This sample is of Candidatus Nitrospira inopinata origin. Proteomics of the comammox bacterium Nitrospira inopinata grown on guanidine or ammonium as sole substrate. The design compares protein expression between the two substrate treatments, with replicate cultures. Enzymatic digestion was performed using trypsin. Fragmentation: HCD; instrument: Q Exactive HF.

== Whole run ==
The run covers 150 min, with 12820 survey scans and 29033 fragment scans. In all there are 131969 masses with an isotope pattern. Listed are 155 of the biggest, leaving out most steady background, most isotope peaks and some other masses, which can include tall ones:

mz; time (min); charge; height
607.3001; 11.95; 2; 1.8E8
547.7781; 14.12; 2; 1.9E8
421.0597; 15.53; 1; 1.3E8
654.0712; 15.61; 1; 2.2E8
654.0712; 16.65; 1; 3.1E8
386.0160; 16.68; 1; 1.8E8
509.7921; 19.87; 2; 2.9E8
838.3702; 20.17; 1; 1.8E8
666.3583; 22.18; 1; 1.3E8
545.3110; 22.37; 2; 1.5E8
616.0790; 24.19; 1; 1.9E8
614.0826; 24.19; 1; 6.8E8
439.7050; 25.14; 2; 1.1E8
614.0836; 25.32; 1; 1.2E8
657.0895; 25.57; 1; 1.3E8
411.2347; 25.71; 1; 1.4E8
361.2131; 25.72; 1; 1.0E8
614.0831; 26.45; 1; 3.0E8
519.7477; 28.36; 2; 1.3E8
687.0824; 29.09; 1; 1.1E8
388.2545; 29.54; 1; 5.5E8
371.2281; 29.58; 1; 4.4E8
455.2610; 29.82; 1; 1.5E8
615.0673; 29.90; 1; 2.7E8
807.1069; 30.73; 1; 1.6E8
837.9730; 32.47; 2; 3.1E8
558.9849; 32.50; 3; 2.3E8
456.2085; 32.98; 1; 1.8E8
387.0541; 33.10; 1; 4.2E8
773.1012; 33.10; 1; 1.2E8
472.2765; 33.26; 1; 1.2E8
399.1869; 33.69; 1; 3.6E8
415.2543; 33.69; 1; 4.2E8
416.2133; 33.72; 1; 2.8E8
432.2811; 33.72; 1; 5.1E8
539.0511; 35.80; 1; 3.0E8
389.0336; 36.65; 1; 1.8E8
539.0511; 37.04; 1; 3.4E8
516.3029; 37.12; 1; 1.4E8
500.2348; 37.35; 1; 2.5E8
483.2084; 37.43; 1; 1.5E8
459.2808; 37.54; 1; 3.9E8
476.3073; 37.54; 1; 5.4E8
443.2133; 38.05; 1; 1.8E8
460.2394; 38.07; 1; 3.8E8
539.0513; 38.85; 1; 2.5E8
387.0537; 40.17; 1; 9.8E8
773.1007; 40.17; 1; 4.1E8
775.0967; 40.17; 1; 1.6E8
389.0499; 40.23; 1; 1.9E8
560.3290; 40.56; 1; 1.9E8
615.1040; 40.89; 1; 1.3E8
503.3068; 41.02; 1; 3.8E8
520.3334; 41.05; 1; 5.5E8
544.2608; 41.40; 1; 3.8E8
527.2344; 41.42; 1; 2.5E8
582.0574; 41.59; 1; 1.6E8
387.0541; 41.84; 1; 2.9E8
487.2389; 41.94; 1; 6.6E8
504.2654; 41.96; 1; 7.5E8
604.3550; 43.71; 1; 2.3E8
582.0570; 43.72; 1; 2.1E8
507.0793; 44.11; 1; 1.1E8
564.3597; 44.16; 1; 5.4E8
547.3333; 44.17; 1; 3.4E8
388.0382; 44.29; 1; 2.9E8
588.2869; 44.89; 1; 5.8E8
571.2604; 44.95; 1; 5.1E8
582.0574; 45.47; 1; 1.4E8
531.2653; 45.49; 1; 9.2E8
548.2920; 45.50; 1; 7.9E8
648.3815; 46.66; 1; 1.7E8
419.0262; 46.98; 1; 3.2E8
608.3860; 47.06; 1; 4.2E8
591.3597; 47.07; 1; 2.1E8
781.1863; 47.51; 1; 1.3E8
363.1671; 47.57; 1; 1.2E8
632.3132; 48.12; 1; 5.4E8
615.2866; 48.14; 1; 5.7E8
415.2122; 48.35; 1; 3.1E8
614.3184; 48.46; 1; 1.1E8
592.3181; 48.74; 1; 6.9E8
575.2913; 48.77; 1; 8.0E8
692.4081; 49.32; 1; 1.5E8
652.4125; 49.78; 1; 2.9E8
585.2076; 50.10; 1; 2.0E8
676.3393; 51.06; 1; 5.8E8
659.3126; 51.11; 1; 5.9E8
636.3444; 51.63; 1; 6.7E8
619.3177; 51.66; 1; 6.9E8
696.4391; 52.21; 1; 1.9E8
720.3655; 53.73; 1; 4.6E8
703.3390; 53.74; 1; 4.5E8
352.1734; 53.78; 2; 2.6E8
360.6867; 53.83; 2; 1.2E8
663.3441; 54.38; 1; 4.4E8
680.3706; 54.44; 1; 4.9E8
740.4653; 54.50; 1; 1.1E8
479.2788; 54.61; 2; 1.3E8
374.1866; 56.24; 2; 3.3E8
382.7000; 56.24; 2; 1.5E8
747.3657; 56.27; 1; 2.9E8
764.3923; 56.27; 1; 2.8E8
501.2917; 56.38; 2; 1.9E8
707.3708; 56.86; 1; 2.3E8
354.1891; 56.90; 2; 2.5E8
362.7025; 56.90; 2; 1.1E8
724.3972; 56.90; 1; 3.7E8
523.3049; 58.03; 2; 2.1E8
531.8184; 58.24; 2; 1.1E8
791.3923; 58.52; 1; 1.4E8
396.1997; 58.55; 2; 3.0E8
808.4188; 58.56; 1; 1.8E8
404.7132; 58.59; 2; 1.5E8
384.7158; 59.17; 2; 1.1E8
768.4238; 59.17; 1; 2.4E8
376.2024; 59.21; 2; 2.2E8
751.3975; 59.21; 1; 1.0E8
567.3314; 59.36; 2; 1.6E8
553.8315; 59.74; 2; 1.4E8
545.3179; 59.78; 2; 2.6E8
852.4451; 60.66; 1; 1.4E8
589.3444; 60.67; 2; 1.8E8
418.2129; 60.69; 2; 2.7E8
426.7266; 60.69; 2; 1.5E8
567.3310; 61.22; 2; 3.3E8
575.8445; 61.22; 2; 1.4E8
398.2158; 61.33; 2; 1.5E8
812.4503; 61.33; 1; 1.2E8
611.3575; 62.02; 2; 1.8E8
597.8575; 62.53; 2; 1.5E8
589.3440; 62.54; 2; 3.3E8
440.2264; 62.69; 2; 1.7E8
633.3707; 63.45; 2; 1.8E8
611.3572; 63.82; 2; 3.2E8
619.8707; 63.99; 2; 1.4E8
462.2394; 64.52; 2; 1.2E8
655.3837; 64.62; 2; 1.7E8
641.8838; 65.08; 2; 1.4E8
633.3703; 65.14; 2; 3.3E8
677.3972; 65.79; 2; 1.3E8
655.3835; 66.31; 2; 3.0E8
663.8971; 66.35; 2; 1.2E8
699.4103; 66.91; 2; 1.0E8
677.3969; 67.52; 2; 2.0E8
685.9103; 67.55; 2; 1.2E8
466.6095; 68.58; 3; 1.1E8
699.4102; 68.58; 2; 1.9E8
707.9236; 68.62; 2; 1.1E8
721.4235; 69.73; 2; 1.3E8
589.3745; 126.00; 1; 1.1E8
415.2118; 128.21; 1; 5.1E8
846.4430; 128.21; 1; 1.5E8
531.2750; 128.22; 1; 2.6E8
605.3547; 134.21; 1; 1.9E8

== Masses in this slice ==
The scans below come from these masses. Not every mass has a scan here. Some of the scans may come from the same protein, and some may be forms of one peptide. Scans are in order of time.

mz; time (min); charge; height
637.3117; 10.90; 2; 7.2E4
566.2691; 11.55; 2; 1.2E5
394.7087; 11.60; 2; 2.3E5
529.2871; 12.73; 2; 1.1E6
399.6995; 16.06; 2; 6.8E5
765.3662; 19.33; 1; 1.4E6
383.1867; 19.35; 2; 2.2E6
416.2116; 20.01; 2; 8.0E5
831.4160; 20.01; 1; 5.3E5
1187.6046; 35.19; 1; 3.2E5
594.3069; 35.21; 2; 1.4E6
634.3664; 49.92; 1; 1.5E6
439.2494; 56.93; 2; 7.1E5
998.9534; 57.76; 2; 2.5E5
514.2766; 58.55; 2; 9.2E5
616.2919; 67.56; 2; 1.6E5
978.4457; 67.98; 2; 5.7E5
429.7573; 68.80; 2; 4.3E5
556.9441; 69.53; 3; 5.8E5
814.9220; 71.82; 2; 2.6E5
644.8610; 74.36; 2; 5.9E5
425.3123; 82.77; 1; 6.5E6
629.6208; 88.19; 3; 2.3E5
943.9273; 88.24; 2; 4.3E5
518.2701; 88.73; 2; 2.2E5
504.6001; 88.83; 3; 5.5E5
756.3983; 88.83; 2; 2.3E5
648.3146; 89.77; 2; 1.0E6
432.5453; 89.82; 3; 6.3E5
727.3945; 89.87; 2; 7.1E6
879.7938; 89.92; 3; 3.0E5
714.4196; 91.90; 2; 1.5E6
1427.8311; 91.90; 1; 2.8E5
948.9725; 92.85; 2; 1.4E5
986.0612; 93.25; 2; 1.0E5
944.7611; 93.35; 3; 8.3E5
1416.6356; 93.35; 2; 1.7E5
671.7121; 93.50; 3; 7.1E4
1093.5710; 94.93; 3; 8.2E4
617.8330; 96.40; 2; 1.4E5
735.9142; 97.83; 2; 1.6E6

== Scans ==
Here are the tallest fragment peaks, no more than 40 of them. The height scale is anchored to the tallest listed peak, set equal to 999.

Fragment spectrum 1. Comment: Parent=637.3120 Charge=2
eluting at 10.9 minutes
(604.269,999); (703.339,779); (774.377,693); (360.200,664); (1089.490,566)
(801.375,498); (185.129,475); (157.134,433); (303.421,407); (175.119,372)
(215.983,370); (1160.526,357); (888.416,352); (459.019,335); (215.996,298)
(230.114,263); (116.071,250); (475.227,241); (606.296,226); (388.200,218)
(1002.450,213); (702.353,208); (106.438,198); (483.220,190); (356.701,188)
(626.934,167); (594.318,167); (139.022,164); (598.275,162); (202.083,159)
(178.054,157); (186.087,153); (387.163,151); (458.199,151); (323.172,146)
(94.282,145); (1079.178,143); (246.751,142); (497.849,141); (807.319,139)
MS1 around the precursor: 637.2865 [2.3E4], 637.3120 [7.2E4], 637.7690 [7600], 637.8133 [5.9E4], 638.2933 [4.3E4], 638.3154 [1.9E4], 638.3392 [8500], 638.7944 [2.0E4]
Matched peaks:
  157.134 a2
  175.119 y1
  185.129 b2
  186.087 internal NA
  202.083 internal SN
  360.200 y3
  387.163 internal ASNN
  458.199 y4-NH3
  475.227 y4
  483.220 b5-NH3
  604.269 y5
  703.339 y6
  774.377 y7
  888.416 y8
  1002.450 y9
  1089.490 y10
  1160.526 y11
Candidates:
- IASNNAVEN[Deamidated]GQR, probability 99%
Source protein: Proteinase inhibitor I42 chagasin domain-containing protein (NITINOP_0790, A0A0S4KP41, Candidatus Nitrospira)

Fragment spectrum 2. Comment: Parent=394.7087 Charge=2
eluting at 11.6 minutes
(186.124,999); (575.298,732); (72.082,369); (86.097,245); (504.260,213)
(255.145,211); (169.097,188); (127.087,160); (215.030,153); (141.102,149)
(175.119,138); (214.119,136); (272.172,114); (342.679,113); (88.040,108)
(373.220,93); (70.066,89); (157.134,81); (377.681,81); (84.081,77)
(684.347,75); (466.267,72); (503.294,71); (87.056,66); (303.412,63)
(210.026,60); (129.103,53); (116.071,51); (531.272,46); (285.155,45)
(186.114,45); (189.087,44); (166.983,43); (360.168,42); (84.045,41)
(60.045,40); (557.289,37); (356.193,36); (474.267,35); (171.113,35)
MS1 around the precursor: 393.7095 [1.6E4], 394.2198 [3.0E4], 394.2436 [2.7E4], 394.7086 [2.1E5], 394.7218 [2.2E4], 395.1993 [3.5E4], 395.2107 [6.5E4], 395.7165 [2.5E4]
Matched peaks:
  70.066 immonium P
  72.082 immonium V
  87.056 a1
  171.113 internal VA
  175.119 y1
  186.124 a2
  214.119 b2
  255.145 y2-NH3
  272.172 y2
  285.155 b3
  356.193 y3-NH3
  373.220 y3
  504.260 y4
  557.289 y5-H2O
  575.298 y5
Candidates:
- NVAMTPR, probability 98%
Source protein: Cold shock protein modulated with ribosomal subunit interface-like protein (cspB, A0A0S4KT77, Candidatus Nitrospira)

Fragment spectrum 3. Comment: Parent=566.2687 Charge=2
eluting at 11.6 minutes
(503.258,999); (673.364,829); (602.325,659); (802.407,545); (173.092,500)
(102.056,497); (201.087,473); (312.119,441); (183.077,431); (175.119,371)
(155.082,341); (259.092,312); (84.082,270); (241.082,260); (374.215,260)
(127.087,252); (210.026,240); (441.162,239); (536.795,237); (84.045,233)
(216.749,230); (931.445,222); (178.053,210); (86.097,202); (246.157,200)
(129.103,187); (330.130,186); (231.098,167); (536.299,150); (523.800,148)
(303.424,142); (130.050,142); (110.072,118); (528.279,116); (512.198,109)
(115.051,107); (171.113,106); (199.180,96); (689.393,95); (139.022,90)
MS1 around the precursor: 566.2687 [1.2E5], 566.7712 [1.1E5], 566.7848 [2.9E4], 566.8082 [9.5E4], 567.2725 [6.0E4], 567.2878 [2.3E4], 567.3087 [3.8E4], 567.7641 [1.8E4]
Matched peaks:
  84.045 immonium E-H2O
  102.056 a1
  171.113 internal AV
  173.092 a2
  175.119 y1
  183.077 b2-H2O
  201.087 b2
  231.098 internal EE-CO
  241.082 internal EE-H2O
  246.157 y2
  259.092 internal EE
  312.119 b3-H2O
  330.130 b3
  374.215 y3
  441.162 b4-H2O
  503.258 y4
  512.198 b5-H2O
  602.325 y5
  673.364 y6
  802.407 y7
  931.445 y8
Candidates:
- EAEEAVEQAR, probability 99%
Source protein: Cysteine desulfurase IscS (iscS, A0A0S4KQP1, Candidatus Nitrospira)

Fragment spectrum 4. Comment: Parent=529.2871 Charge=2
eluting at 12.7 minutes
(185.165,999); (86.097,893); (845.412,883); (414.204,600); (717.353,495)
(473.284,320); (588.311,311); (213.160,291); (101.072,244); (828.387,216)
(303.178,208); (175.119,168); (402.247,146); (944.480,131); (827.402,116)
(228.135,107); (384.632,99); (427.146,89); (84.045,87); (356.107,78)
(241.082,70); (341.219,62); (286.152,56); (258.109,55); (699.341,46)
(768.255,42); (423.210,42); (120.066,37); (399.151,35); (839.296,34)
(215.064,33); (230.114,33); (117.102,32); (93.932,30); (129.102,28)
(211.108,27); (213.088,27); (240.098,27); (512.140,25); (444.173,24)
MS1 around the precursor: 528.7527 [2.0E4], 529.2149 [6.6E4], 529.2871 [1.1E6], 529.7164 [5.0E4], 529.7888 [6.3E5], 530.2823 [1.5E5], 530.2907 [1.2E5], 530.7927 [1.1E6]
Matched peaks:
  84.045 immonium E-H2O
  86.097 immonium L/I
  101.072 immonium Q
  175.119 y1
  185.165 a2
  213.160 b2
  228.135 internal VQ
  230.114 internal QE-CO
  240.098 internal QE-H2O
  258.109 internal QE
  286.152 y2-NH3
  303.178 y2
  341.219 b3
  402.247 y3
  414.204 y7-H2O^2
  423.210 y7^2
  444.173 internal QEDA
  473.284 y4
  588.311 y5
  699.341 y6-H2O
  717.353 y6
  827.402 y7-H2O
  828.387 y7-NH3
  845.412 y7
  944.480 y8
Candidates:
- IVQEDAVQR, probability 99%
Source protein: Pup--protein ligase (pafA, A0A0S4KUZ5, Candidatus Nitrospira)

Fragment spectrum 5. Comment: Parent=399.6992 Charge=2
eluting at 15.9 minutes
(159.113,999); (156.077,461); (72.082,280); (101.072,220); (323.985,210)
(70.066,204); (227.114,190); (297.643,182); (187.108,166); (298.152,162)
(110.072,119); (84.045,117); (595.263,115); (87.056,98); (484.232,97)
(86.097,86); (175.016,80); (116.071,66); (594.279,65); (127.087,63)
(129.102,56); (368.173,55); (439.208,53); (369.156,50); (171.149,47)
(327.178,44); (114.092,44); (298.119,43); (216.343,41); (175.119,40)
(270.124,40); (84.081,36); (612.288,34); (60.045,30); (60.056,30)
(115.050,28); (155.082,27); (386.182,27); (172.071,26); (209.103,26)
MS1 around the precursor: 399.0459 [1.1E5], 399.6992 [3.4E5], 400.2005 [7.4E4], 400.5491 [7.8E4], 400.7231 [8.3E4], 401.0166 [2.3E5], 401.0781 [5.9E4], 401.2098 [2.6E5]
Matched peaks:
  60.045 a1
  72.082 immonium V
  84.045 immonium Q-NH3
  101.072 immonium Q
  110.072 immonium H
  156.077 y1
  159.113 a2
  187.108 b2
  209.103 y2-H2O
  227.114 y2
  298.152 y3
  386.182 internal QWA
  484.232 y4
  595.263 y5-NH3
  612.288 y5
Candidates:
- SVQWAAH, probability 99%
Source protein: Cysteine desulfurase IscS (iscS, A0A0S4KQP1, Candidatus Nitrospira)

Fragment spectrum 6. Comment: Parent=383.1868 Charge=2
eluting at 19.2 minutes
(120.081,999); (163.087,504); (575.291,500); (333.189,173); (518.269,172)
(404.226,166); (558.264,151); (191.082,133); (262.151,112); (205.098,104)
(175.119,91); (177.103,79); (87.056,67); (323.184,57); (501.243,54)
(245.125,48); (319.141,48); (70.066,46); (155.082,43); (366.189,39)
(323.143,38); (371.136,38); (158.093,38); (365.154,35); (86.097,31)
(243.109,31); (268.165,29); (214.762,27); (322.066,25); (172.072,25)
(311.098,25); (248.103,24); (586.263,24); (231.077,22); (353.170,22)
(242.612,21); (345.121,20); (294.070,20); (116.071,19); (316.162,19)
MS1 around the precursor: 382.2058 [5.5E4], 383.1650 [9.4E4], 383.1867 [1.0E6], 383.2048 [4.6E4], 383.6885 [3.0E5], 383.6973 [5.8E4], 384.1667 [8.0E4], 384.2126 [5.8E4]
Matched peaks:
  87.056 immonium N
  120.081 immonium F
  158.093 y1-NH3
  163.087 a1
  172.072 internal GN
  175.119 y1
  191.082 b1
  243.109 internal GNA
  245.125 y2-NH3
  248.103 b2
  262.151 y2
  316.162 y3-NH3
  333.189 y3
  345.121 b3-NH3
  404.226 y4
  501.243 y5-NH3
  518.269 y5
  558.264 y6-NH3
  575.291 y6
Candidates:
- [Carbamyl]-FGNAASR, probability 85%
- something unlisted, probability 15%
Source protein: Cysteine desulfurase IscS (iscS, A0A0S4KQP1, Candidatus Nitrospira)

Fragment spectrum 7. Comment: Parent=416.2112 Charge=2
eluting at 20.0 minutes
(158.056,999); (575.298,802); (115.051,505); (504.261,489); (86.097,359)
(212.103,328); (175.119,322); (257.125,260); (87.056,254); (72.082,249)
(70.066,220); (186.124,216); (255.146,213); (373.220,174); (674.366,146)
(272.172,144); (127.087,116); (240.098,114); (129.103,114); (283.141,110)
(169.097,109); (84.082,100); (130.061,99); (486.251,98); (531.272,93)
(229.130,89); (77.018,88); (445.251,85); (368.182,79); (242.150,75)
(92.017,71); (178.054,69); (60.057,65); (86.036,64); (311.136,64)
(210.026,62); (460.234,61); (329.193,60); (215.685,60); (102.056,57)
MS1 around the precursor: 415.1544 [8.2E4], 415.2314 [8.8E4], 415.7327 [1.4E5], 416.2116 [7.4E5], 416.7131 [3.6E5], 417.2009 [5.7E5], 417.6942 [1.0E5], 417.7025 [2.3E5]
Against scan 2, this peptide measures about 43.00 Da heavier. The peaks in common include that scan's y1, y2, y3, y4 and y5. Moved by the same mass: that scan's b2 to 257.125.
Matched peaks:
  70.066 immonium P
  72.082 immonium V
  87.056 immonium N
  130.061 a1
  158.056 b1
  175.119 y1
  229.130 a2
  240.098 b2-NH3
  255.146 y2-NH3
  257.125 b2
  272.172 y2
  311.136 b3-NH3
  373.220 y3
  486.251 y4-H2O
  504.261 y4
  575.298 y5
  674.366 y6
Candidates:
- [Carbamyl]-NVAMTPR, probability 85%
- something unlisted, probability 15%
Source protein: Cold shock protein modulated with ribosomal subunit interface-like protein (cspB, A0A0S4KT77, Candidatus Nitrospira)

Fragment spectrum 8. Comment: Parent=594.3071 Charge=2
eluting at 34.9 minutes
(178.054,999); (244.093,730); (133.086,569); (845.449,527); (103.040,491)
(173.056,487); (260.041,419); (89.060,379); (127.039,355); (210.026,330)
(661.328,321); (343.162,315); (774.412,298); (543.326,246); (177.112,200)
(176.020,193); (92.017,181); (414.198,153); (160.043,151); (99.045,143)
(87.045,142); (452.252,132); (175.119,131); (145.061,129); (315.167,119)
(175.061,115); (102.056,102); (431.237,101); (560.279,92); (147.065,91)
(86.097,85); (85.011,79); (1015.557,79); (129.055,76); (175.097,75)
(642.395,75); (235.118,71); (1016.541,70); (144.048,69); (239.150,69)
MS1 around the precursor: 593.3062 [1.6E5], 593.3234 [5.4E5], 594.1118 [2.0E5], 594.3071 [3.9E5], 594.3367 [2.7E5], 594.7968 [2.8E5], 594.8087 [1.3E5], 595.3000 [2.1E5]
Matched peaks:
  86.097 immonium L/I
  102.056 immonium E
  145.061 a1
  173.056 b1
  175.119 y1
  244.093 b2
  315.167 a3
  343.162 b3
  414.198 b4
  431.237 y4
  560.279 y5
  661.328 y6
  774.412 y7
  845.449 y8
  1015.557 y10
Candidates:
- [Carbamyl]-EAVALTEQGAR, probability 90%
Source protein: Uncharacterized protein (NITINOP_2805, A0A0S4KTI9, Candidatus Nitrospira)

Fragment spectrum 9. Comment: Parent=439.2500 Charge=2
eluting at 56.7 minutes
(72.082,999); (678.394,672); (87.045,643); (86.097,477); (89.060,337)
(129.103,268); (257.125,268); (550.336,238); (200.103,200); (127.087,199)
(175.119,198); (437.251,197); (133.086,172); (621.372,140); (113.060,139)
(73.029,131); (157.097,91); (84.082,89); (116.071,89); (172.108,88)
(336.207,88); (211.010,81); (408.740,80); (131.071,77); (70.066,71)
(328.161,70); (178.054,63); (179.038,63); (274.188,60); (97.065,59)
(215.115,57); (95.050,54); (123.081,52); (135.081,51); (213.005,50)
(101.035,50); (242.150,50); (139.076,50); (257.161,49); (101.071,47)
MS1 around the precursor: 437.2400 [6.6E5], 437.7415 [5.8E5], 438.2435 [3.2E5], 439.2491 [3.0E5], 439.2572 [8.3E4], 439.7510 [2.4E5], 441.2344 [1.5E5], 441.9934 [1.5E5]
Matched peaks:
  72.082 immonium V
  86.097 immonium L/I
  101.035 b1
  129.103 internal VG-CO
  157.097 internal VG
  172.108 a2
  175.119 y1
  200.103 b2
  242.150 internal GAL
  257.125 b3
  257.161 y2-NH3
  274.188 y2
  328.161 b4
  437.251 y3
  550.336 y4
  621.372 y5
  678.394 y6
Candidates:
- [Carbamyl]-GVGALYVR, probability 85%
- something unlisted, probability 15%
Source protein: Cysteine desulfurase IscS (iscS, A0A0S4KQP1, Candidatus Nitrospira)

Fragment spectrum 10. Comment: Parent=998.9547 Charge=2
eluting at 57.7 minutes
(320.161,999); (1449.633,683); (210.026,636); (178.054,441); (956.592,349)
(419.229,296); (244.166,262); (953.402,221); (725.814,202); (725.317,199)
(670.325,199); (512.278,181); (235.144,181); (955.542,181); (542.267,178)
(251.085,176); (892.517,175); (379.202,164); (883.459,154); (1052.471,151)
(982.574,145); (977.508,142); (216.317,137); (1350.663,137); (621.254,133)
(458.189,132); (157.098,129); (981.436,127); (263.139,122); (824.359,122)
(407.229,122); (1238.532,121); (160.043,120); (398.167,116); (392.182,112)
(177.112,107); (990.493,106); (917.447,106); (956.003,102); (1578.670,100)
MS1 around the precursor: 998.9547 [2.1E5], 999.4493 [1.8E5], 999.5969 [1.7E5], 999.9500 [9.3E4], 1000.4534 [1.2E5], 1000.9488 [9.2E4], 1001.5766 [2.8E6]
Matched peaks:
  157.098 b1
  235.144 internal YV-CO
  244.166 y2
  263.139 internal YV
  320.161 b2
  392.182 internal YVE
  398.167 internal EPNG
  407.229 y3
  419.229 b3
  725.317 y12^2
  725.814 y12^2 iso1
  824.359 y6
  953.402 y7
  1052.471 y8
  1238.532 y10
  1449.633 y12
  1578.670 y13
Candidates:
- [Carbamyl]-LYVEPNGEVEC[Carbamidomethyl]QEYPK, probability 85%
- something unlisted, probability 15%
Source protein: Lipoprotein (NITINOP_3367, A0A0S4L2Q8, Candidatus Nitrospira)

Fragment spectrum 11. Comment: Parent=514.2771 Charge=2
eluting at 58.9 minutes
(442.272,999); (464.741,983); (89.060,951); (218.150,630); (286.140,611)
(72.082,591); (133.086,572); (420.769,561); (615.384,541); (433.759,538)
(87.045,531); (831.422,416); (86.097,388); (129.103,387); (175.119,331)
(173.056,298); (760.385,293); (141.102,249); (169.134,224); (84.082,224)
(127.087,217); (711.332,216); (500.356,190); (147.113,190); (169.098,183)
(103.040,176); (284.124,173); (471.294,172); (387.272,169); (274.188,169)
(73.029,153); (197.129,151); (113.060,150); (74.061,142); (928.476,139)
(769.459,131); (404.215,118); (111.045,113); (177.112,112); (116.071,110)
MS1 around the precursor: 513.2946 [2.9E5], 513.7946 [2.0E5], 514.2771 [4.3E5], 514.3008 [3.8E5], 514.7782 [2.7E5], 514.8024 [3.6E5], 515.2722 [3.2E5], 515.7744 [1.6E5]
Matched peaks:
  72.082 immonium V
  84.082 immonium K-NH3
  86.097 immonium L/I
  129.103 y1-H2O
  147.113 y1
  169.134 a2
  197.129 b2
  218.150 y2
  284.124 internal PAD
  404.215 y4
  464.741 y9^2
  760.385 y7
  831.422 y8
  928.476 y9
Candidates:
- VPADQLADAK, probability 99%
Source protein: Cytochrome c domain-containing protein (NITINOP_1958, A0A0S4KZ06, Candidatus Nitrospira)

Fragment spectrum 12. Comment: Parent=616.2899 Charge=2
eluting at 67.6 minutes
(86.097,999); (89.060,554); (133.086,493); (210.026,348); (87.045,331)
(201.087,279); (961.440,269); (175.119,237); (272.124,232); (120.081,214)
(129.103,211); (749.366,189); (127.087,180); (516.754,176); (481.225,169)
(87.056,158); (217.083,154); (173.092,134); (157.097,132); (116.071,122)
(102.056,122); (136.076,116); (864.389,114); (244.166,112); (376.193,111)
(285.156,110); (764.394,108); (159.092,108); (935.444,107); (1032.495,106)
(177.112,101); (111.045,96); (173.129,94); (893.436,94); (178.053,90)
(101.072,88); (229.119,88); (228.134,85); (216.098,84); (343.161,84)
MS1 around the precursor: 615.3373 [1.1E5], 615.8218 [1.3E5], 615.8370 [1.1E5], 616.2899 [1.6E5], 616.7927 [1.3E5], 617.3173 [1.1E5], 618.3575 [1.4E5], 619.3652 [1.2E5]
Matched peaks:
  86.097 immonium L/I
  87.056 immonium N
  102.056 immonium E
  129.103 a2
  157.097 b2
  175.119 y1
  376.193 y3
  481.225 y8^2
  749.366 y6
  864.389 y7
  961.440 y8
Candidates:
- VGNPDEMLSNR, probability 99%
Source protein: D-xylulose 5-phosphate/D-fructose 6-phosphate phosphoketolase (NITINOP_0680, A0A0S4KMR1, Candidatus Nitrospira)

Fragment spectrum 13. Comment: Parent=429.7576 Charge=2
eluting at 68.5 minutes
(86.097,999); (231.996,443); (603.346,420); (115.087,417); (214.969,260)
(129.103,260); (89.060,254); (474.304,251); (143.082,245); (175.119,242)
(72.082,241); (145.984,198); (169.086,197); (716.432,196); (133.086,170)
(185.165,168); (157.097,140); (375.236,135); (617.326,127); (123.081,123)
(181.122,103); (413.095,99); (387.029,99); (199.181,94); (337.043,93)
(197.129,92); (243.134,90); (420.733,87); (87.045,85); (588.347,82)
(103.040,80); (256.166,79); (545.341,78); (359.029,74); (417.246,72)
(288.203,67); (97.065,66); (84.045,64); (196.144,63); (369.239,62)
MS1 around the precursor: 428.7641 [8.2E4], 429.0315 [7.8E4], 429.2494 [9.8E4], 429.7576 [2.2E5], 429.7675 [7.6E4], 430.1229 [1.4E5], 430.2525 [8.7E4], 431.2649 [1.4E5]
Matched peaks:
  72.082 immonium V
  84.045 immonium E-H2O
  86.097 immonium L/I
  115.087 a1
  143.082 b1
  175.119 y1
  243.134 internal IE
  256.166 b2
  375.236 y3
  474.304 y4
  603.346 y5
  716.432 y6
Candidates:
- [Carbamyl]-VIEVVTR, probability 85%
- something unlisted, probability 15%
Source protein: Cysteine desulfurase IscS (iscS, A0A0S4KQP1, Candidatus Nitrospira)

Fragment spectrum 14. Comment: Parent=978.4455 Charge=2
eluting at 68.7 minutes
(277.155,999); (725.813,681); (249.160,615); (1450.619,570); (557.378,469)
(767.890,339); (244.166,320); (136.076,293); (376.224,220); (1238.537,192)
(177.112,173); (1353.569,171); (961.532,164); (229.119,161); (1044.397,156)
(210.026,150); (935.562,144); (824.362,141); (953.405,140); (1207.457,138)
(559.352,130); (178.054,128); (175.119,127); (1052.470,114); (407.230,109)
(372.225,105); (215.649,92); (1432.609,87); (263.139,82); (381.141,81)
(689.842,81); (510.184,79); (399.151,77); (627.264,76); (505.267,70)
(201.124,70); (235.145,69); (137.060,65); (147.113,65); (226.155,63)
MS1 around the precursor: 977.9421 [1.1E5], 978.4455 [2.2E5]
Matched peaks:
  136.076 immonium Y
  147.113 y1
  201.124 internal VE-CO
  226.155 y2-H2O
  229.119 internal VE
  235.145 internal YV-CO
  244.166 y2
  249.160 a2
  263.139 internal YV
  277.155 b2
  376.224 b3
  399.151 internal EPN[Deamidated]G
  407.230 y3
  505.267 b4
  627.264 internal PN[Deamidated]GEVE
  725.813 y12^2
  824.362 y6
  953.405 y7
  1052.470 y8
  1238.537 y10
  1353.569 y11
  1432.609 y12-H2O
  1450.619 y12
Candidates:
- LYVEPN[Deamidated]GEVEC[Carbamidomethyl]QEYPK at M+1, probability 90%
Source protein: Lipoprotein (NITINOP_3367, A0A0S4L2Q8, Candidatus Nitrospira)

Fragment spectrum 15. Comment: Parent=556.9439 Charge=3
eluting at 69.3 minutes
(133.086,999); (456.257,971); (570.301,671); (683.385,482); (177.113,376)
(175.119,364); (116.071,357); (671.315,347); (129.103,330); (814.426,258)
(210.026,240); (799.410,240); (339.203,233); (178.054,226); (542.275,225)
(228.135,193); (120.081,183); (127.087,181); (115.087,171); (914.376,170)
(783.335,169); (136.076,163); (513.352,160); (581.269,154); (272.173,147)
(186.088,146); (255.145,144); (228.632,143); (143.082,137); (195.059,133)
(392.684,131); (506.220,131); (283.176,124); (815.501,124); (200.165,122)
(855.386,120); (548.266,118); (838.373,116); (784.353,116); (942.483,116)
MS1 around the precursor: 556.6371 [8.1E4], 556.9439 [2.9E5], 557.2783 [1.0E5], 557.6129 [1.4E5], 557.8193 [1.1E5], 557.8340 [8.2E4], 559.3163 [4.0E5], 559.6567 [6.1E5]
Matched peaks:
  175.119 y1
  228.632 y4^2
  255.145 y2-NH3
  272.173 y2
  392.684 b9^2
  456.257 y4
  570.301 y5
  683.385 y6
  784.353 b9
  814.426 y7
  838.373 b10-NH3
  942.483 y9
Candidates:
- [Carbamyl]-TGKGDGPAGAMLNPSPR, probability 65%
- TGK[Carbamyl]GDGPAGAMLNPSPR, probability 15%
- something unlisted, probability 20%
These differ only in where the modification sits.
Source protein: Cytochrome c domain-containing protein (NITINOP_1958, A0A0S4KZ06, Candidatus Nitrospira), if the peptide is right

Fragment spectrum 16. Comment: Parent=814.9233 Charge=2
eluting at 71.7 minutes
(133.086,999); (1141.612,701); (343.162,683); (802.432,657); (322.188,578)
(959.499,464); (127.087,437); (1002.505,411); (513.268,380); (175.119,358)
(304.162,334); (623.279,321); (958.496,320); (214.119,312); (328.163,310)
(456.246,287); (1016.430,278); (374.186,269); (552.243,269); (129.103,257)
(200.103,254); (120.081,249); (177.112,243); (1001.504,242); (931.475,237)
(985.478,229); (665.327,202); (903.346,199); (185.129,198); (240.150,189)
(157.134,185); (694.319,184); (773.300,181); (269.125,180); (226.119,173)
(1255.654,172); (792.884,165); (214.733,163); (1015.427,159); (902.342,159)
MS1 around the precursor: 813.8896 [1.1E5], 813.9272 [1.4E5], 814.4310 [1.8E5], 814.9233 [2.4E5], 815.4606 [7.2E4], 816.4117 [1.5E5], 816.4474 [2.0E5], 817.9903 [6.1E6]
Matched peaks:
  129.103 y1-H2O
  374.186 b3
  802.432 y8
  931.475 y9
  1141.612 y11
  1255.654 y12
Candidates:
- AMK[Carbamyl]NPIEPTADSIAK, probability 40%
- something unlisted, probability 60%
Source protein: Cytochrome c domain-containing protein (NITINOP_1958, A0A0S4KZ06, Candidatus Nitrospira), if the peptide is right

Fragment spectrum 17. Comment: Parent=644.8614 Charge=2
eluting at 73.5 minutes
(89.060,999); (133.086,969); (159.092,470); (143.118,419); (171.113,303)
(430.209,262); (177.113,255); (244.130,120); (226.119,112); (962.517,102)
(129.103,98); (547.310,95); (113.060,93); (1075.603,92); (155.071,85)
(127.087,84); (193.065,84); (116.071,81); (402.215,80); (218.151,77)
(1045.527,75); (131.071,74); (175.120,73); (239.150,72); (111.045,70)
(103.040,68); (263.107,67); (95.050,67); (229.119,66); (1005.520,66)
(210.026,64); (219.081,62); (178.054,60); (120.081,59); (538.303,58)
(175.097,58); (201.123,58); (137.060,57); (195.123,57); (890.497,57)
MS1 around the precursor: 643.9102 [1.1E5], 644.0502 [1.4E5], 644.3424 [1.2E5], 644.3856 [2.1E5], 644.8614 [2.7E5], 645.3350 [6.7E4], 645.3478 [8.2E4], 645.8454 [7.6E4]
Matched peaks:
  129.103 y1-H2O
  143.118 a2
  171.113 b2
  201.123 y2-NH3
  218.151 y2
  547.310 y5
  890.497 y8
  1005.520 y9
Candidates:
- AVLDTAK[Carbamyl]SLEAK, probability 40%
- something unlisted, probability 60%
Source protein: Cysteine desulfurase IscS (iscS, A0A0S4KQP1, Candidatus Nitrospira), if the peptide is right

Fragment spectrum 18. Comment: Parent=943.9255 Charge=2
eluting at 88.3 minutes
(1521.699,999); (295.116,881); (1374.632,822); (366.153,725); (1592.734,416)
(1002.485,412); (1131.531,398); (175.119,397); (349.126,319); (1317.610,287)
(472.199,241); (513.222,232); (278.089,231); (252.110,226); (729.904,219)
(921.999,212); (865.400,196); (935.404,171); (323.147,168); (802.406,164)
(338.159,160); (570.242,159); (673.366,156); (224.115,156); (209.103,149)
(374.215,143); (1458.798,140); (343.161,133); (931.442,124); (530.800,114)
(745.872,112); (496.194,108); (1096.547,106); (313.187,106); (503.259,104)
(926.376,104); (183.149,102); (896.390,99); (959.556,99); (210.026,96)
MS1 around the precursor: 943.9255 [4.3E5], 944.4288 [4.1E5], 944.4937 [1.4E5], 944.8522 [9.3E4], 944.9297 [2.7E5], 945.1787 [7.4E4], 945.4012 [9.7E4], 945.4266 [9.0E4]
Compared with scan 3, the neutral mass is about 755.31 Da heavier. Shared peaks include that scan's y1, y3, y4, y6, y7 and y8.
Matched peaks:
  175.119 y1
  209.103 internal HA
  278.089 b2-NH3
  295.116 b2
  338.159 a3
  349.126 b3-NH3
  366.153 b3
  374.215 y3
  496.194 b4-NH3
  503.259 y4
  513.222 b4
  570.242 b5
  673.366 y6
  802.406 y7
  865.400 y15^2
  931.442 y8
  1002.485 y9
  1131.531 y10
  1317.610 y11
  1374.632 y12
  1521.699 y13
  1592.734 y14
Candidates:
- [Carbamyl]-NHAFGWEAEEAVEQAR, probability 90%
Source protein: Cysteine desulfurase IscS (iscS, A0A0S4KQP1, Candidatus Nitrospira)

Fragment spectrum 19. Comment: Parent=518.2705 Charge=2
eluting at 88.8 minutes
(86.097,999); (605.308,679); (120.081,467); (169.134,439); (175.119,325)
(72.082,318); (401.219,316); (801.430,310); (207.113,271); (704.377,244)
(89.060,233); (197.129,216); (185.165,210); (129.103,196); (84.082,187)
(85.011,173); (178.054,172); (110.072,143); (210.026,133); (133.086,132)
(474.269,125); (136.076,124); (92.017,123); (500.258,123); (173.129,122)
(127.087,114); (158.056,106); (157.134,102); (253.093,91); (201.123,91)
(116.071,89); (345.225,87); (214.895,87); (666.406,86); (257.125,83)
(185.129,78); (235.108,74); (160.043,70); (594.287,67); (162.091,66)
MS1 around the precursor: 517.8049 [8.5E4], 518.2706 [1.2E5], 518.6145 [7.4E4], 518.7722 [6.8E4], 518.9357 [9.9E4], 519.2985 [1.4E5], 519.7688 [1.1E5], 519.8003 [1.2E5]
Matched peaks:
  72.082 immonium V
  120.081 immonium F
  175.119 y1
  207.113 a2
  235.108 b2
  345.225 y3
  401.219 y7^2
  474.269 y4
  605.308 y5
  704.377 y6
  801.430 y7
Candidates:
- FSPVMEAVR, probability 98%
Source protein: Phosphoribosylformylglycinamidine synthase subunit PurQ (purQ, A0A0S4KUB2, Candidatus Nitrospira)

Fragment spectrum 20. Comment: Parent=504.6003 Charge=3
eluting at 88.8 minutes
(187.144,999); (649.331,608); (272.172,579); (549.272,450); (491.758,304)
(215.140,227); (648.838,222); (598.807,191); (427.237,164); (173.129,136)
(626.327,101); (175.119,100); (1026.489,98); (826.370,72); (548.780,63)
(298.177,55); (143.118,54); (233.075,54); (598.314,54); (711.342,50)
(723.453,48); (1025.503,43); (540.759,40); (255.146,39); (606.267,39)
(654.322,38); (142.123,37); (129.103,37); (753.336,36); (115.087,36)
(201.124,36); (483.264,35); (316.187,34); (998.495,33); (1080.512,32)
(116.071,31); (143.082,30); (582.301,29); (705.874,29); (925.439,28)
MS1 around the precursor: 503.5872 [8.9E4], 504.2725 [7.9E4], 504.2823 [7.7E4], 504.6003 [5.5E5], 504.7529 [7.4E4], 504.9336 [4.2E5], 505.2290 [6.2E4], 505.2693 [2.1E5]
Matched peaks:
  173.129 internal TV-CO
  175.119 y1
  187.144 a2
  201.124 internal TV
  215.140 b2
  255.146 y2-NH3
  272.172 y2
  298.177 b3-H2O
  316.187 b3
  427.237 y7^2
  491.758 y8^2
  540.759 y9-NH3^2
  549.272 y9^2
  598.807 y10^2
  626.327 y5
  649.331 y11^2
  705.874 y12^2
  1080.512 y9-NH3
Candidates:
- TLTVN[Deamidated]EARPQEPR, probability 99%
Source protein: Putative RNA-binding protein RbpB (rbpB, A0A0S4KUV4, Candidatus Nitrospira)

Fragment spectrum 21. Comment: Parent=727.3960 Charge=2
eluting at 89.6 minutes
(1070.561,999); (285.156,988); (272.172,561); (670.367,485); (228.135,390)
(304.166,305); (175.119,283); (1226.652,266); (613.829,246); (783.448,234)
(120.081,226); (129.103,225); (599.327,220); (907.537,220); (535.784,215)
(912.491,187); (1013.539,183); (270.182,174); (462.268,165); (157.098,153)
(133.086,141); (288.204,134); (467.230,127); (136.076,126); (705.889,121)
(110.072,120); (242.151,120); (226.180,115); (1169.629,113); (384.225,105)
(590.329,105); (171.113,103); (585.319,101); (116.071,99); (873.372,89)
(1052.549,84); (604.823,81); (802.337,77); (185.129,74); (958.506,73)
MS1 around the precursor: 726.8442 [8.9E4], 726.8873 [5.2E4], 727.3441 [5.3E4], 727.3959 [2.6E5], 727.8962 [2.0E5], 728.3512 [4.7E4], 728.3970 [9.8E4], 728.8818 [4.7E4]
Matched peaks:
  110.072 immonium H
  129.103 internal GV-CO
  157.098 internal GV
  171.113 internal LG
  175.119 y1
  185.129 internal LA
  228.135 b2
  270.182 internal LGV
  285.156 b3
  288.204 y2
  384.225 b4
  462.268 y4
  535.784 y10^2
  585.319 y11^2
  599.327 y5
  604.823 y12-H2O^2
  613.829 y12^2
  670.367 y6
  783.448 y7
  912.491 y8
  1013.539 y9
  1052.549 y10-H2O
  1070.561 y10
  1169.629 y11
  1226.652 y12
Candidates:
- [Carbamyl]-ALGVGTELAHSSIR, probability 85%
- something unlisted, probability 15%
Source protein: Cysteine desulfurase IscS (iscS, A0A0S4KQP1, Candidatus Nitrospira)

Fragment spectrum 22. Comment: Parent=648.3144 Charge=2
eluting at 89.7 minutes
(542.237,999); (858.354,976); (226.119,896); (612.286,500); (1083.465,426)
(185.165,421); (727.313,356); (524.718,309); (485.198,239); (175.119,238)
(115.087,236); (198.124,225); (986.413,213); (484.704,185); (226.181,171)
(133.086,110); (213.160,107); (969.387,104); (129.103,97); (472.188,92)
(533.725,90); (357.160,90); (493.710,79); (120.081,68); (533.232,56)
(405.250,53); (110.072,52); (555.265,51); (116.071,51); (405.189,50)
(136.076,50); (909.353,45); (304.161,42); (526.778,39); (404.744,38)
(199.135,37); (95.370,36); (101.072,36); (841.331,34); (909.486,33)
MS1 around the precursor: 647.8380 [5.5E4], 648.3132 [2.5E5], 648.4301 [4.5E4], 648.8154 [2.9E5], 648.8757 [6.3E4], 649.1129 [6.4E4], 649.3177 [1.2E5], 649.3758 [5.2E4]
Matched peaks:
  101.072 immonium Q
  110.072 immonium H
  175.119 y1
  185.165 a2
  198.124 internal PQ-CO
  213.160 b2
  226.119 internal PQ
  304.161 y2
  357.160 internal PQM
  472.188 internal PQMD
  484.704 y9-H2O^2
  485.198 y9-NH3^2
  493.710 y9^2
  533.232 y10-H2O^2
  533.725 y10-NH3^2
  542.237 y10^2
  555.265 y5
  612.286 y6
  727.313 y7
  841.331 y8-NH3
  858.354 y8
  969.387 y9-NH3
  986.413 y9
  1083.465 y10
Candidates:
- LVPQMDGGGHER, probability 99%
Source protein: Cysteine desulfurase IscS (iscS, A0A0S4KQP1, Candidatus Nitrospira)

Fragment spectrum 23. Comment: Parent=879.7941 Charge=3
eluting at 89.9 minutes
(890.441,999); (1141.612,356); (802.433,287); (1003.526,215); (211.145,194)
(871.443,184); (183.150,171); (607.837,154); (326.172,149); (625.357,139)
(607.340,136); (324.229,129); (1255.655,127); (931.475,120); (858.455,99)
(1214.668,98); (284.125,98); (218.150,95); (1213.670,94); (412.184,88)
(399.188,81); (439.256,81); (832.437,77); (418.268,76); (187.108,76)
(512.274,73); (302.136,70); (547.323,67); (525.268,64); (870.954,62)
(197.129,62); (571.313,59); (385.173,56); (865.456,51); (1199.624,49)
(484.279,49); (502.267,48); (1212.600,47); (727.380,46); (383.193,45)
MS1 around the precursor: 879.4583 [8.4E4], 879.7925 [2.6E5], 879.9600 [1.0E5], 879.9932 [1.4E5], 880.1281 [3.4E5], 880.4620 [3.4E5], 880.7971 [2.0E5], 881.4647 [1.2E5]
Matched peaks:
  197.129 b2
  218.150 y2
  284.125 internal PAD
  383.193 b4
  385.173 internal PTAD
  399.188 internal EPTA
  412.184 internal PADQ
  418.268 y4
  525.268 internal PADQL
  571.313 y11^2
  802.433 y8
  931.475 y9
  1141.612 y11
  1212.600 y23-NH3^2
  1255.655 y12
Candidates:
- VPADQLADAKAMK[Carbamyl]NPIEPTADSIAK, probability 25%
- VPADQLADAK[Carbamyl]AMKNPIEPTADSIAK, probability 10%
- something unlisted, probability 65%
These differ only in where the modification sits.
Source protein: Cytochrome c domain-containing protein (NITINOP_1958, A0A0S4KZ06, Candidatus Nitrospira), if the peptide is right

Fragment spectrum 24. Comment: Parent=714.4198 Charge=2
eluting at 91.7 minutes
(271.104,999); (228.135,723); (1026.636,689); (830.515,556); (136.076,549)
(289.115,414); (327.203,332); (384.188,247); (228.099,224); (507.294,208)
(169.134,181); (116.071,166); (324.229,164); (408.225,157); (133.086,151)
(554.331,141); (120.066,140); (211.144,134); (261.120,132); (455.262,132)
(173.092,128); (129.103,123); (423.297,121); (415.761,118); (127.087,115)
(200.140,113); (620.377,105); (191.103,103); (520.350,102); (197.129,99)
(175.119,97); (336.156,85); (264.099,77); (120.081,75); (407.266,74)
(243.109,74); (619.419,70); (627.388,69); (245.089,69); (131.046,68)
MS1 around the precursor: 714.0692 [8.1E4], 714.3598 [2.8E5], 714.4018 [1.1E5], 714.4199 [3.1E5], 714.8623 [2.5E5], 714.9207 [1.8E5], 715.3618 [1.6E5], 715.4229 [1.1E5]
Matched peaks:
  120.081 immonium F
  129.103 y1-H2O
  131.046 b1
  169.134 internal PV-CO
  197.129 internal PV
  211.144 internal LP
  261.120 a3
  271.104 b3-H2O
  289.115 b3
  324.229 internal PLI
  384.188 b4-H2O
  407.266 internal LPVP
  408.225 y4
  415.761 y8^2
  423.297 internal VPLI
  507.294 y5
  520.350 internal PVPLI
  619.419 internal PVPLIV
  620.377 y6
  627.388 internal PLIVGF
  830.515 y8
  1026.636 y10
Candidates:
- [Carbamyl]-SGTLPVPLIVGFGK, probability 85%
- something unlisted, probability 15%
Source protein: Cysteine desulfurase IscS (iscS, A0A0S4KQP1, Candidatus Nitrospira)

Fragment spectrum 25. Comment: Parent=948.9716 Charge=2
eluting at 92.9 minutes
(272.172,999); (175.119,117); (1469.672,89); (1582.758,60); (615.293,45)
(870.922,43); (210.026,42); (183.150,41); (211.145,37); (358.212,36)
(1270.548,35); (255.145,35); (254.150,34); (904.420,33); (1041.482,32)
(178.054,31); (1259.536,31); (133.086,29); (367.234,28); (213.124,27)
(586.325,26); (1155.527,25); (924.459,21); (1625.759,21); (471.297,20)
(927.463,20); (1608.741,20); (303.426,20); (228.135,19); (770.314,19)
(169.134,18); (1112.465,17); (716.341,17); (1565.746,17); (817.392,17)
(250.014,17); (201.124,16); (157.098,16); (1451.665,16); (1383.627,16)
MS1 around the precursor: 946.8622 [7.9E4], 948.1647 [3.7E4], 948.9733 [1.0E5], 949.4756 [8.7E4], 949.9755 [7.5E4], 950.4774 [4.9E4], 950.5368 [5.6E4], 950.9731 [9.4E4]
Matched peaks:
  157.098 b1
  175.119 y1
  183.150 internal PI-CO
  211.145 internal PI
  254.150 b2
  255.145 y2-NH3
  272.172 y2
  358.212 internal PIF
  367.234 b3
  471.297 internal PIFL
  586.325 internal PIFLD
  615.293 y5
  716.341 y6
  817.392 y7
  870.922 y15^2
  904.420 y8
  1041.482 y9
  1155.527 y10
  1270.548 y11
  1383.627 y12
  1608.741 b14-NH3
  1625.759 b14
Candidates:
- [Carbamyl]-LPIFLDNHSTTPMDPR, probability 90%
Source protein: Cysteine desulfurase IscS (iscS, A0A0S4KQP1, Candidatus Nitrospira)

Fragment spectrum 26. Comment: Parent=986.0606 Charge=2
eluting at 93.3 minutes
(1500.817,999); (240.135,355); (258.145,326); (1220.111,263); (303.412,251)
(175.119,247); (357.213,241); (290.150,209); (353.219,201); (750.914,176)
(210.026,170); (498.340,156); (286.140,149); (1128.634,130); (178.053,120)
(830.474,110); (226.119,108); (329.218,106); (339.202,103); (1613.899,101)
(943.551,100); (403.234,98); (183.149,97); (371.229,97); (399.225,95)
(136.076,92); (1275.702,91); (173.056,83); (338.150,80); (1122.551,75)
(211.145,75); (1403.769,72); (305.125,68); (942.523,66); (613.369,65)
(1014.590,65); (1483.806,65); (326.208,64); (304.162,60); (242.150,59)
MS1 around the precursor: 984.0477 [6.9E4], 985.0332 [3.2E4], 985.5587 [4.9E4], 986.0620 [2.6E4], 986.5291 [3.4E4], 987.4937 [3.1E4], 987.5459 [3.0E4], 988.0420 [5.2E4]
Matched peaks:
  175.119 y1
  183.149 internal LP-CO
  211.145 internal LP
  226.119 internal PGA
  240.135 b3-H2O
  242.150 internal LQ
  258.145 b3
  304.162 y2
  329.218 a4
  339.202 b4-H2O
  357.213 b4
  750.914 y14^2
  830.474 y7
  943.551 y8
  1014.590 y9
  1128.634 y10
  1275.702 y11
  1403.769 y13
  1483.806 y14-NH3
  1500.817 y14
  1613.899 y15
Candidates:
- GTVVLPGAFNALTALQIER at M+1, probability 99%
Source protein: Methylisocitrate lyase (prpB, A0A0S4KU05, Candidatus Nitrospira)

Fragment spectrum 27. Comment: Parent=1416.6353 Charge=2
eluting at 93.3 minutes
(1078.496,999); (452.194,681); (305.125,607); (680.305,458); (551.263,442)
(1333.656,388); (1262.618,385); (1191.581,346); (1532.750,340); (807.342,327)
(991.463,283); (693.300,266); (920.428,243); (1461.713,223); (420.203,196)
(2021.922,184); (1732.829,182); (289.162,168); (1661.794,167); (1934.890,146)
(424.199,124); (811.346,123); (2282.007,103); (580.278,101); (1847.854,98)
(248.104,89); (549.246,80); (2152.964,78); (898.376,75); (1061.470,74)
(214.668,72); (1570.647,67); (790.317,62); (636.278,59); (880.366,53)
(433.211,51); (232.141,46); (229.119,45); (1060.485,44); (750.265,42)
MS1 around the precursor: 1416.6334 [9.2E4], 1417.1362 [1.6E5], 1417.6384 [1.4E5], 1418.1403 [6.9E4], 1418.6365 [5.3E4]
Matched peaks:
  229.119 internal VE
  232.141 y2
  248.104 b2
  289.162 y3
  305.125 b3
  420.203 y4
  424.199 a4
  433.211 internal GFVE
  452.194 b4
  549.246 y5
  551.263 b5
  636.278 y6
  680.305 b6
  693.300 y7
  790.317 y8-NH3
  807.342 y8
  811.346 b7
  880.366 b8-H2O
  898.376 b8
  920.428 y9
  991.463 y10
  1060.485 y11-H2O
  1061.470 y11-NH3
  1078.496 y11
  1191.581 y12
  1262.618 y13
  1333.656 y14
  1461.713 y15
  1532.750 y16
  1570.647 b15
  1661.794 y17
  1732.829 y18
  1847.854 y19
  1934.890 y20
  2021.922 y21
  2152.964 y22
  2282.007 y23
Candidates:
- [Carbamyl]-GFGFVEMSSDAEAQAAISALNGSEMGGR, probability 90%
Source protein: Putative RNA-binding protein RbpB (rbpB, A0A0S4KUV4, Candidatus Nitrospira)

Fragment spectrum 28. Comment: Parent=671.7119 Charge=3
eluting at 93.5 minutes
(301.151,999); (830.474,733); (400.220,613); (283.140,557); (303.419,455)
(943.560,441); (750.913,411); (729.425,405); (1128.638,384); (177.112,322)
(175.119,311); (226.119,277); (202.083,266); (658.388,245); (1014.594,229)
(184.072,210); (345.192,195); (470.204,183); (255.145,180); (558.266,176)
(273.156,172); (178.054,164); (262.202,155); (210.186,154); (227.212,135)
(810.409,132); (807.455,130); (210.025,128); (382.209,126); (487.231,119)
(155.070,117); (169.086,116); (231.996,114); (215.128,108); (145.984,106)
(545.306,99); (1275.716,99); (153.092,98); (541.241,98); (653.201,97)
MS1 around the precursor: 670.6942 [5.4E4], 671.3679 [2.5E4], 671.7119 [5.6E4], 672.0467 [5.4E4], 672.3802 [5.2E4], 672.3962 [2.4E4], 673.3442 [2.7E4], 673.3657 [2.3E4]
Matched peaks:
  175.119 y1
  184.072 b2-H2O
  202.083 b2
  226.119 internal PGA
  273.156 y4^2
  283.140 b3-H2O
  301.151 b3
  382.209 b4-H2O
  400.220 b4
  487.231 internal PGAFN
  545.306 y4
  558.266 internal PGAFNA
  658.388 y5
  729.425 y6
  750.913 y14^2
  807.455 y15^2
  830.474 y7
  943.560 y8
  1014.594 y9
  1128.638 y10
  1275.716 y11
Candidates:
- [Carbamyl]-GTVVLPGAFNALTALQIER, probability 80%
- something unlisted, probability 20%
Source protein: Methylisocitrate lyase (prpB, A0A0S4KU05, Candidatus Nitrospira), if the peptide is right

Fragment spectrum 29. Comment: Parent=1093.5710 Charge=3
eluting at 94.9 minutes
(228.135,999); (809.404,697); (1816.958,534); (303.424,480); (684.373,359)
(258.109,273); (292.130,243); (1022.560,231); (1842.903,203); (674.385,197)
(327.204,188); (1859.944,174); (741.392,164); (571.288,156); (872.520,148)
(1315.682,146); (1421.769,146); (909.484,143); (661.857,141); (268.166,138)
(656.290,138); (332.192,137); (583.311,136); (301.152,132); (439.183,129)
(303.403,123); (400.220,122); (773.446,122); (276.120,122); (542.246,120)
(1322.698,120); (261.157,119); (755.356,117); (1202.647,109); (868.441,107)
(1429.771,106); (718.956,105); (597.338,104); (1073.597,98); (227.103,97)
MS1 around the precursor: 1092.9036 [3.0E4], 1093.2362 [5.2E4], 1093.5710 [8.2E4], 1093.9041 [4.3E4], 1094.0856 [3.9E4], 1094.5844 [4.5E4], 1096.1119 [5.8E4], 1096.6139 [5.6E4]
Matched peaks:
  228.135 internal GAV
  261.157 y2
  268.166 internal PAV
  327.204 internal AALA
  332.192 y3
  400.220 internal TALN
  439.183 internal DPEP
  542.246 b5
  674.385 y7
  741.392 y15-H2O^2
  773.446 y8
  809.404 b8
  872.520 y9
  1315.682 y13
Candidates:
- VTDPEPAVPESVDGAVITALNEEAVVSAALANK at M+2, probability 90%
Source protein: D-xylulose 5-phosphate/D-fructose 6-phosphate phosphoketolase (NITINOP_0680, A0A0S4KMR1, Candidatus Nitrospira)

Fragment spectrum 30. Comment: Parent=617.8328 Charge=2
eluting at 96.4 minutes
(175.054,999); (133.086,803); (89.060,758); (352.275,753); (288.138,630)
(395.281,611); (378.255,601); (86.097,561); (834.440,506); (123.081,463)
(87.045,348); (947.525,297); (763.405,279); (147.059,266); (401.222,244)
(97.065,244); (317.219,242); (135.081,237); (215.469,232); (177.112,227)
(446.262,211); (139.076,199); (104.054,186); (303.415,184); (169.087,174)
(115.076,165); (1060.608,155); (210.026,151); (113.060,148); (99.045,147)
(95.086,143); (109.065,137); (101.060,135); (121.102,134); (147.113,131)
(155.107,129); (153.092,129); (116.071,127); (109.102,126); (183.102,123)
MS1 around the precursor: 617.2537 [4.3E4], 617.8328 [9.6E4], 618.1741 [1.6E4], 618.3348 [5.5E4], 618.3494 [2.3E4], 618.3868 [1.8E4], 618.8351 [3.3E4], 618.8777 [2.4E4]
Matched peaks:
  86.097 immonium L/I
  104.054 immonium M
  147.059 a1
  147.113 y1
  175.054 b1
  288.138 b2
  317.219 y3
  401.222 b3
  446.262 y4
  763.405 y7
  834.440 y8
  947.525 y9
  1060.608 y10
Candidates:
- [Carbamyl]-MILASMVEGLK, probability 90%
Source protein: Phosphoribosylformylglycinamidine synthase subunit PurQ (purQ, A0A0S4KUB2, Candidatus Nitrospira)

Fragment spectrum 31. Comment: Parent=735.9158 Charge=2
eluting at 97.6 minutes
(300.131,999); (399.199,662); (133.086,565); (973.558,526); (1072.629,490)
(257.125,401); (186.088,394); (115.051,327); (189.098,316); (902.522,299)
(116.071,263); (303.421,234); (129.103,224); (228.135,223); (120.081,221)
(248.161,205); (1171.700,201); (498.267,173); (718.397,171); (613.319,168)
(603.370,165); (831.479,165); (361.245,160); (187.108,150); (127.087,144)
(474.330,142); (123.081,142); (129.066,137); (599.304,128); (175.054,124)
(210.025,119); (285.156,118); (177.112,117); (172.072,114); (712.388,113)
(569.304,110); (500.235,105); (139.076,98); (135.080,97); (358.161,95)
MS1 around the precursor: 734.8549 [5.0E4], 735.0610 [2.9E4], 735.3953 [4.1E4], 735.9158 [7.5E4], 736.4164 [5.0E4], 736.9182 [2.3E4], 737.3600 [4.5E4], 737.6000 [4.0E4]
Matched peaks:
  115.051 b1
  129.103 y1-H2O
  172.072 b2
  186.088 internal GQ
  228.135 internal QV
  248.161 y2
  285.156 internal GQV
  300.131 b3
  358.161 internal LDE
  361.245 y3
  399.199 b4
  474.330 y4
  498.267 b5
  569.304 b6
  603.370 y5
  718.397 y6
  831.479 y7
  902.522 y8
  973.558 y9
  1072.629 y10
  1171.700 y11
Candidates:
- [Carbamyl]-AGQVVAALDEIITK, probability 85%
- something unlisted, probability 15%
Source protein: Lipoprotein (NITINOP_3367, A0A0S4L2Q8, Candidatus Nitrospira)

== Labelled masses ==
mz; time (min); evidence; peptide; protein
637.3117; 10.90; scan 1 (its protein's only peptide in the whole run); IASNNAVEN[Deamidated]GQR; Proteinase inhibitor I42 chagasin domain-containing protein (A0A0S4KP41) (rests on one peptide)
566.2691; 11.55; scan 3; EAEEAVEQAR; iscS
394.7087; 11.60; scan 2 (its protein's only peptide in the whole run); NVAMTPR; cspB (rests on one peptide)
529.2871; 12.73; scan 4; IVQEDAVQR; pafA
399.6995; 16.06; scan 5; SVQWAAH; iscS
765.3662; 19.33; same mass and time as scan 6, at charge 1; [Carbamyl]-FGNAASR; iscS
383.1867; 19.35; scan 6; [Carbamyl]-FGNAASR; iscS
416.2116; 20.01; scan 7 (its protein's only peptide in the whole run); [Carbamyl]-NVAMTPR; cspB (rests on one peptide)
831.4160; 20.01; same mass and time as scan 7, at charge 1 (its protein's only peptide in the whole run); [Carbamyl]-NVAMTPR; cspB (rests on one peptide)
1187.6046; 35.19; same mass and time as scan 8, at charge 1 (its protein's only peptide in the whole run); [Carbamyl]-EAVALTEQGAR; Uncharacterized protein (A0A0S4KTI9) (rests on one peptide)
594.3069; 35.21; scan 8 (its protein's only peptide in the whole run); [Carbamyl]-EAVALTEQGAR; Uncharacterized protein (A0A0S4KTI9) (rests on one peptide)
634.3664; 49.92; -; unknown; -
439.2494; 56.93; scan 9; [Carbamyl]-GVGALYVR; iscS
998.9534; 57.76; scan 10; [Carbamyl]-LYVEPNGEVEC[Carbamidomethyl]QEYPK; Lipoprotein (A0A0S4L2Q8)
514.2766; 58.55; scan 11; VPADQLADAK; Cytochrome c domain-containing protein (A0A0S4KZ06)
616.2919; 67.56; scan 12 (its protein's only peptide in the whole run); VGNPDEMLSNR; D-xylulose 5-phosphate/D-fructose 6-phosphate phosphoketolase (A0A0S4KMR1) (rests on one peptide)
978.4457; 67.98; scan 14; LYVEPN[Deamidated]GEVEC[Carbamidomethyl]QEYPK at M+1; Lipoprotein (A0A0S4L2Q8)
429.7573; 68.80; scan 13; [Carbamyl]-VIEVVTR; iscS
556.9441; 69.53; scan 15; [Carbamyl]-TGKGDGPAGAMLNPSPR (uncertain); Cytochrome c domain-containing protein (A0A0S4KZ06), if the peptide is right
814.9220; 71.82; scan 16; AMK[Carbamyl]NPIEPTADSIAK (only a guess); Cytochrome c domain-containing protein (A0A0S4KZ06), if the peptide is right
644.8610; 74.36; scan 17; AVLDTAK[Carbamyl]SLEAK (only a guess); iscS, if the peptide is right
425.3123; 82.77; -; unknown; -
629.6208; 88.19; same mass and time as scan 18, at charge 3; [Carbamyl]-NHAFGWEAEEAVEQAR; iscS
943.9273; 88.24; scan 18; [Carbamyl]-NHAFGWEAEEAVEQAR; iscS
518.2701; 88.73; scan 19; FSPVMEAVR; purQ
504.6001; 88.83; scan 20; TLTVN[Deamidated]EARPQEPR; rbpB
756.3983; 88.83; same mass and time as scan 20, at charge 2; TLTVN[Deamidated]EARPQEPR; rbpB
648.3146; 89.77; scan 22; LVPQMDGGGHER; iscS
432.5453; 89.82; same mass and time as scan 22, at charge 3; LVPQMDGGGHER; iscS
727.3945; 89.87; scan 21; [Carbamyl]-ALGVGTELAHSSIR; iscS
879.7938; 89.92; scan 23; VPADQLADAKAMK[Carbamyl]NPIEPTADSIAK (only a guess); Cytochrome c domain-containing protein (A0A0S4KZ06), if the peptide is right
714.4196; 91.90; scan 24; [Carbamyl]-SGTLPVPLIVGFGK; iscS
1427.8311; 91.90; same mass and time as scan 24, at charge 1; [Carbamyl]-SGTLPVPLIVGFGK; iscS
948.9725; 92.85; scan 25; [Carbamyl]-LPIFLDNHSTTPMDPR; iscS
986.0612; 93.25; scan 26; GTVVLPGAFNALTALQIER at M+1; prpB
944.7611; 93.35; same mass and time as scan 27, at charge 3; [Carbamyl]-GFGFVEMSSDAEAQAAISALNGSEMGGR; rbpB
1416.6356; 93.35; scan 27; [Carbamyl]-GFGFVEMSSDAEAQAAISALNGSEMGGR; rbpB
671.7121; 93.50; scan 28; [Carbamyl]-GTVVLPGAFNALTALQIER (uncertain); prpB, if the peptide is right
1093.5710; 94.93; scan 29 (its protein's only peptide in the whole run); VTDPEPAVPESVDGAVITALNEEAVVSAALANK at M+2; D-xylulose 5-phosphate/D-fructose 6-phosphate phosphoketolase (A0A0S4KMR1) (rests on one peptide)
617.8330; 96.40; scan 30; [Carbamyl]-MILASMVEGLK; purQ
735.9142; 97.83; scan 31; [Carbamyl]-AGQVVAALDEIITK; Lipoprotein (A0A0S4L2Q8)

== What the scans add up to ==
- Scans 3, 5, 6, 9, 13, 18, 21, 22, 24 and 25: 10 peptides of Cysteine desulfurase IscS (iscS, A0A0S4KQP1, Candidatus Nitrospira). These scans cover residues 3-18, 31-53, 211-218, 226-237, 241-254, 342-355, 374-380 and 399-405 of its 405 residues. Scan 17 may belong here too.
- Scans 10, 14 and 31: 2 peptides of Lipoprotein (NITINOP_3367, A0A0S4L2Q8, Candidatus Nitrospira). These scans cover residues 98-111 and 149-164 of its 194 residues.
- Scans 12 and 29: 2 peptides of D-xylulose 5-phosphate/D-fructose 6-phosphate phosphoketolase (NITINOP_0680, A0A0S4KMR1, Candidatus Nitrospira). These scans cover residues 469-479 and 491-523 of its 827 residues.
- Scans 19 and 30: 2 peptides of Phosphoribosylformylglycinamidine synthase subunit PurQ (purQ, A0A0S4KUB2, Candidatus Nitrospira). These scans cover residues 65-73 and 219-229 of its 241 residues.
- Scans 20 and 27: 2 peptides of Putative RNA-binding protein RbpB (rbpB, A0A0S4KUV4, Candidatus Nitrospira). These scans cover residues 45-85 of its 106 residues.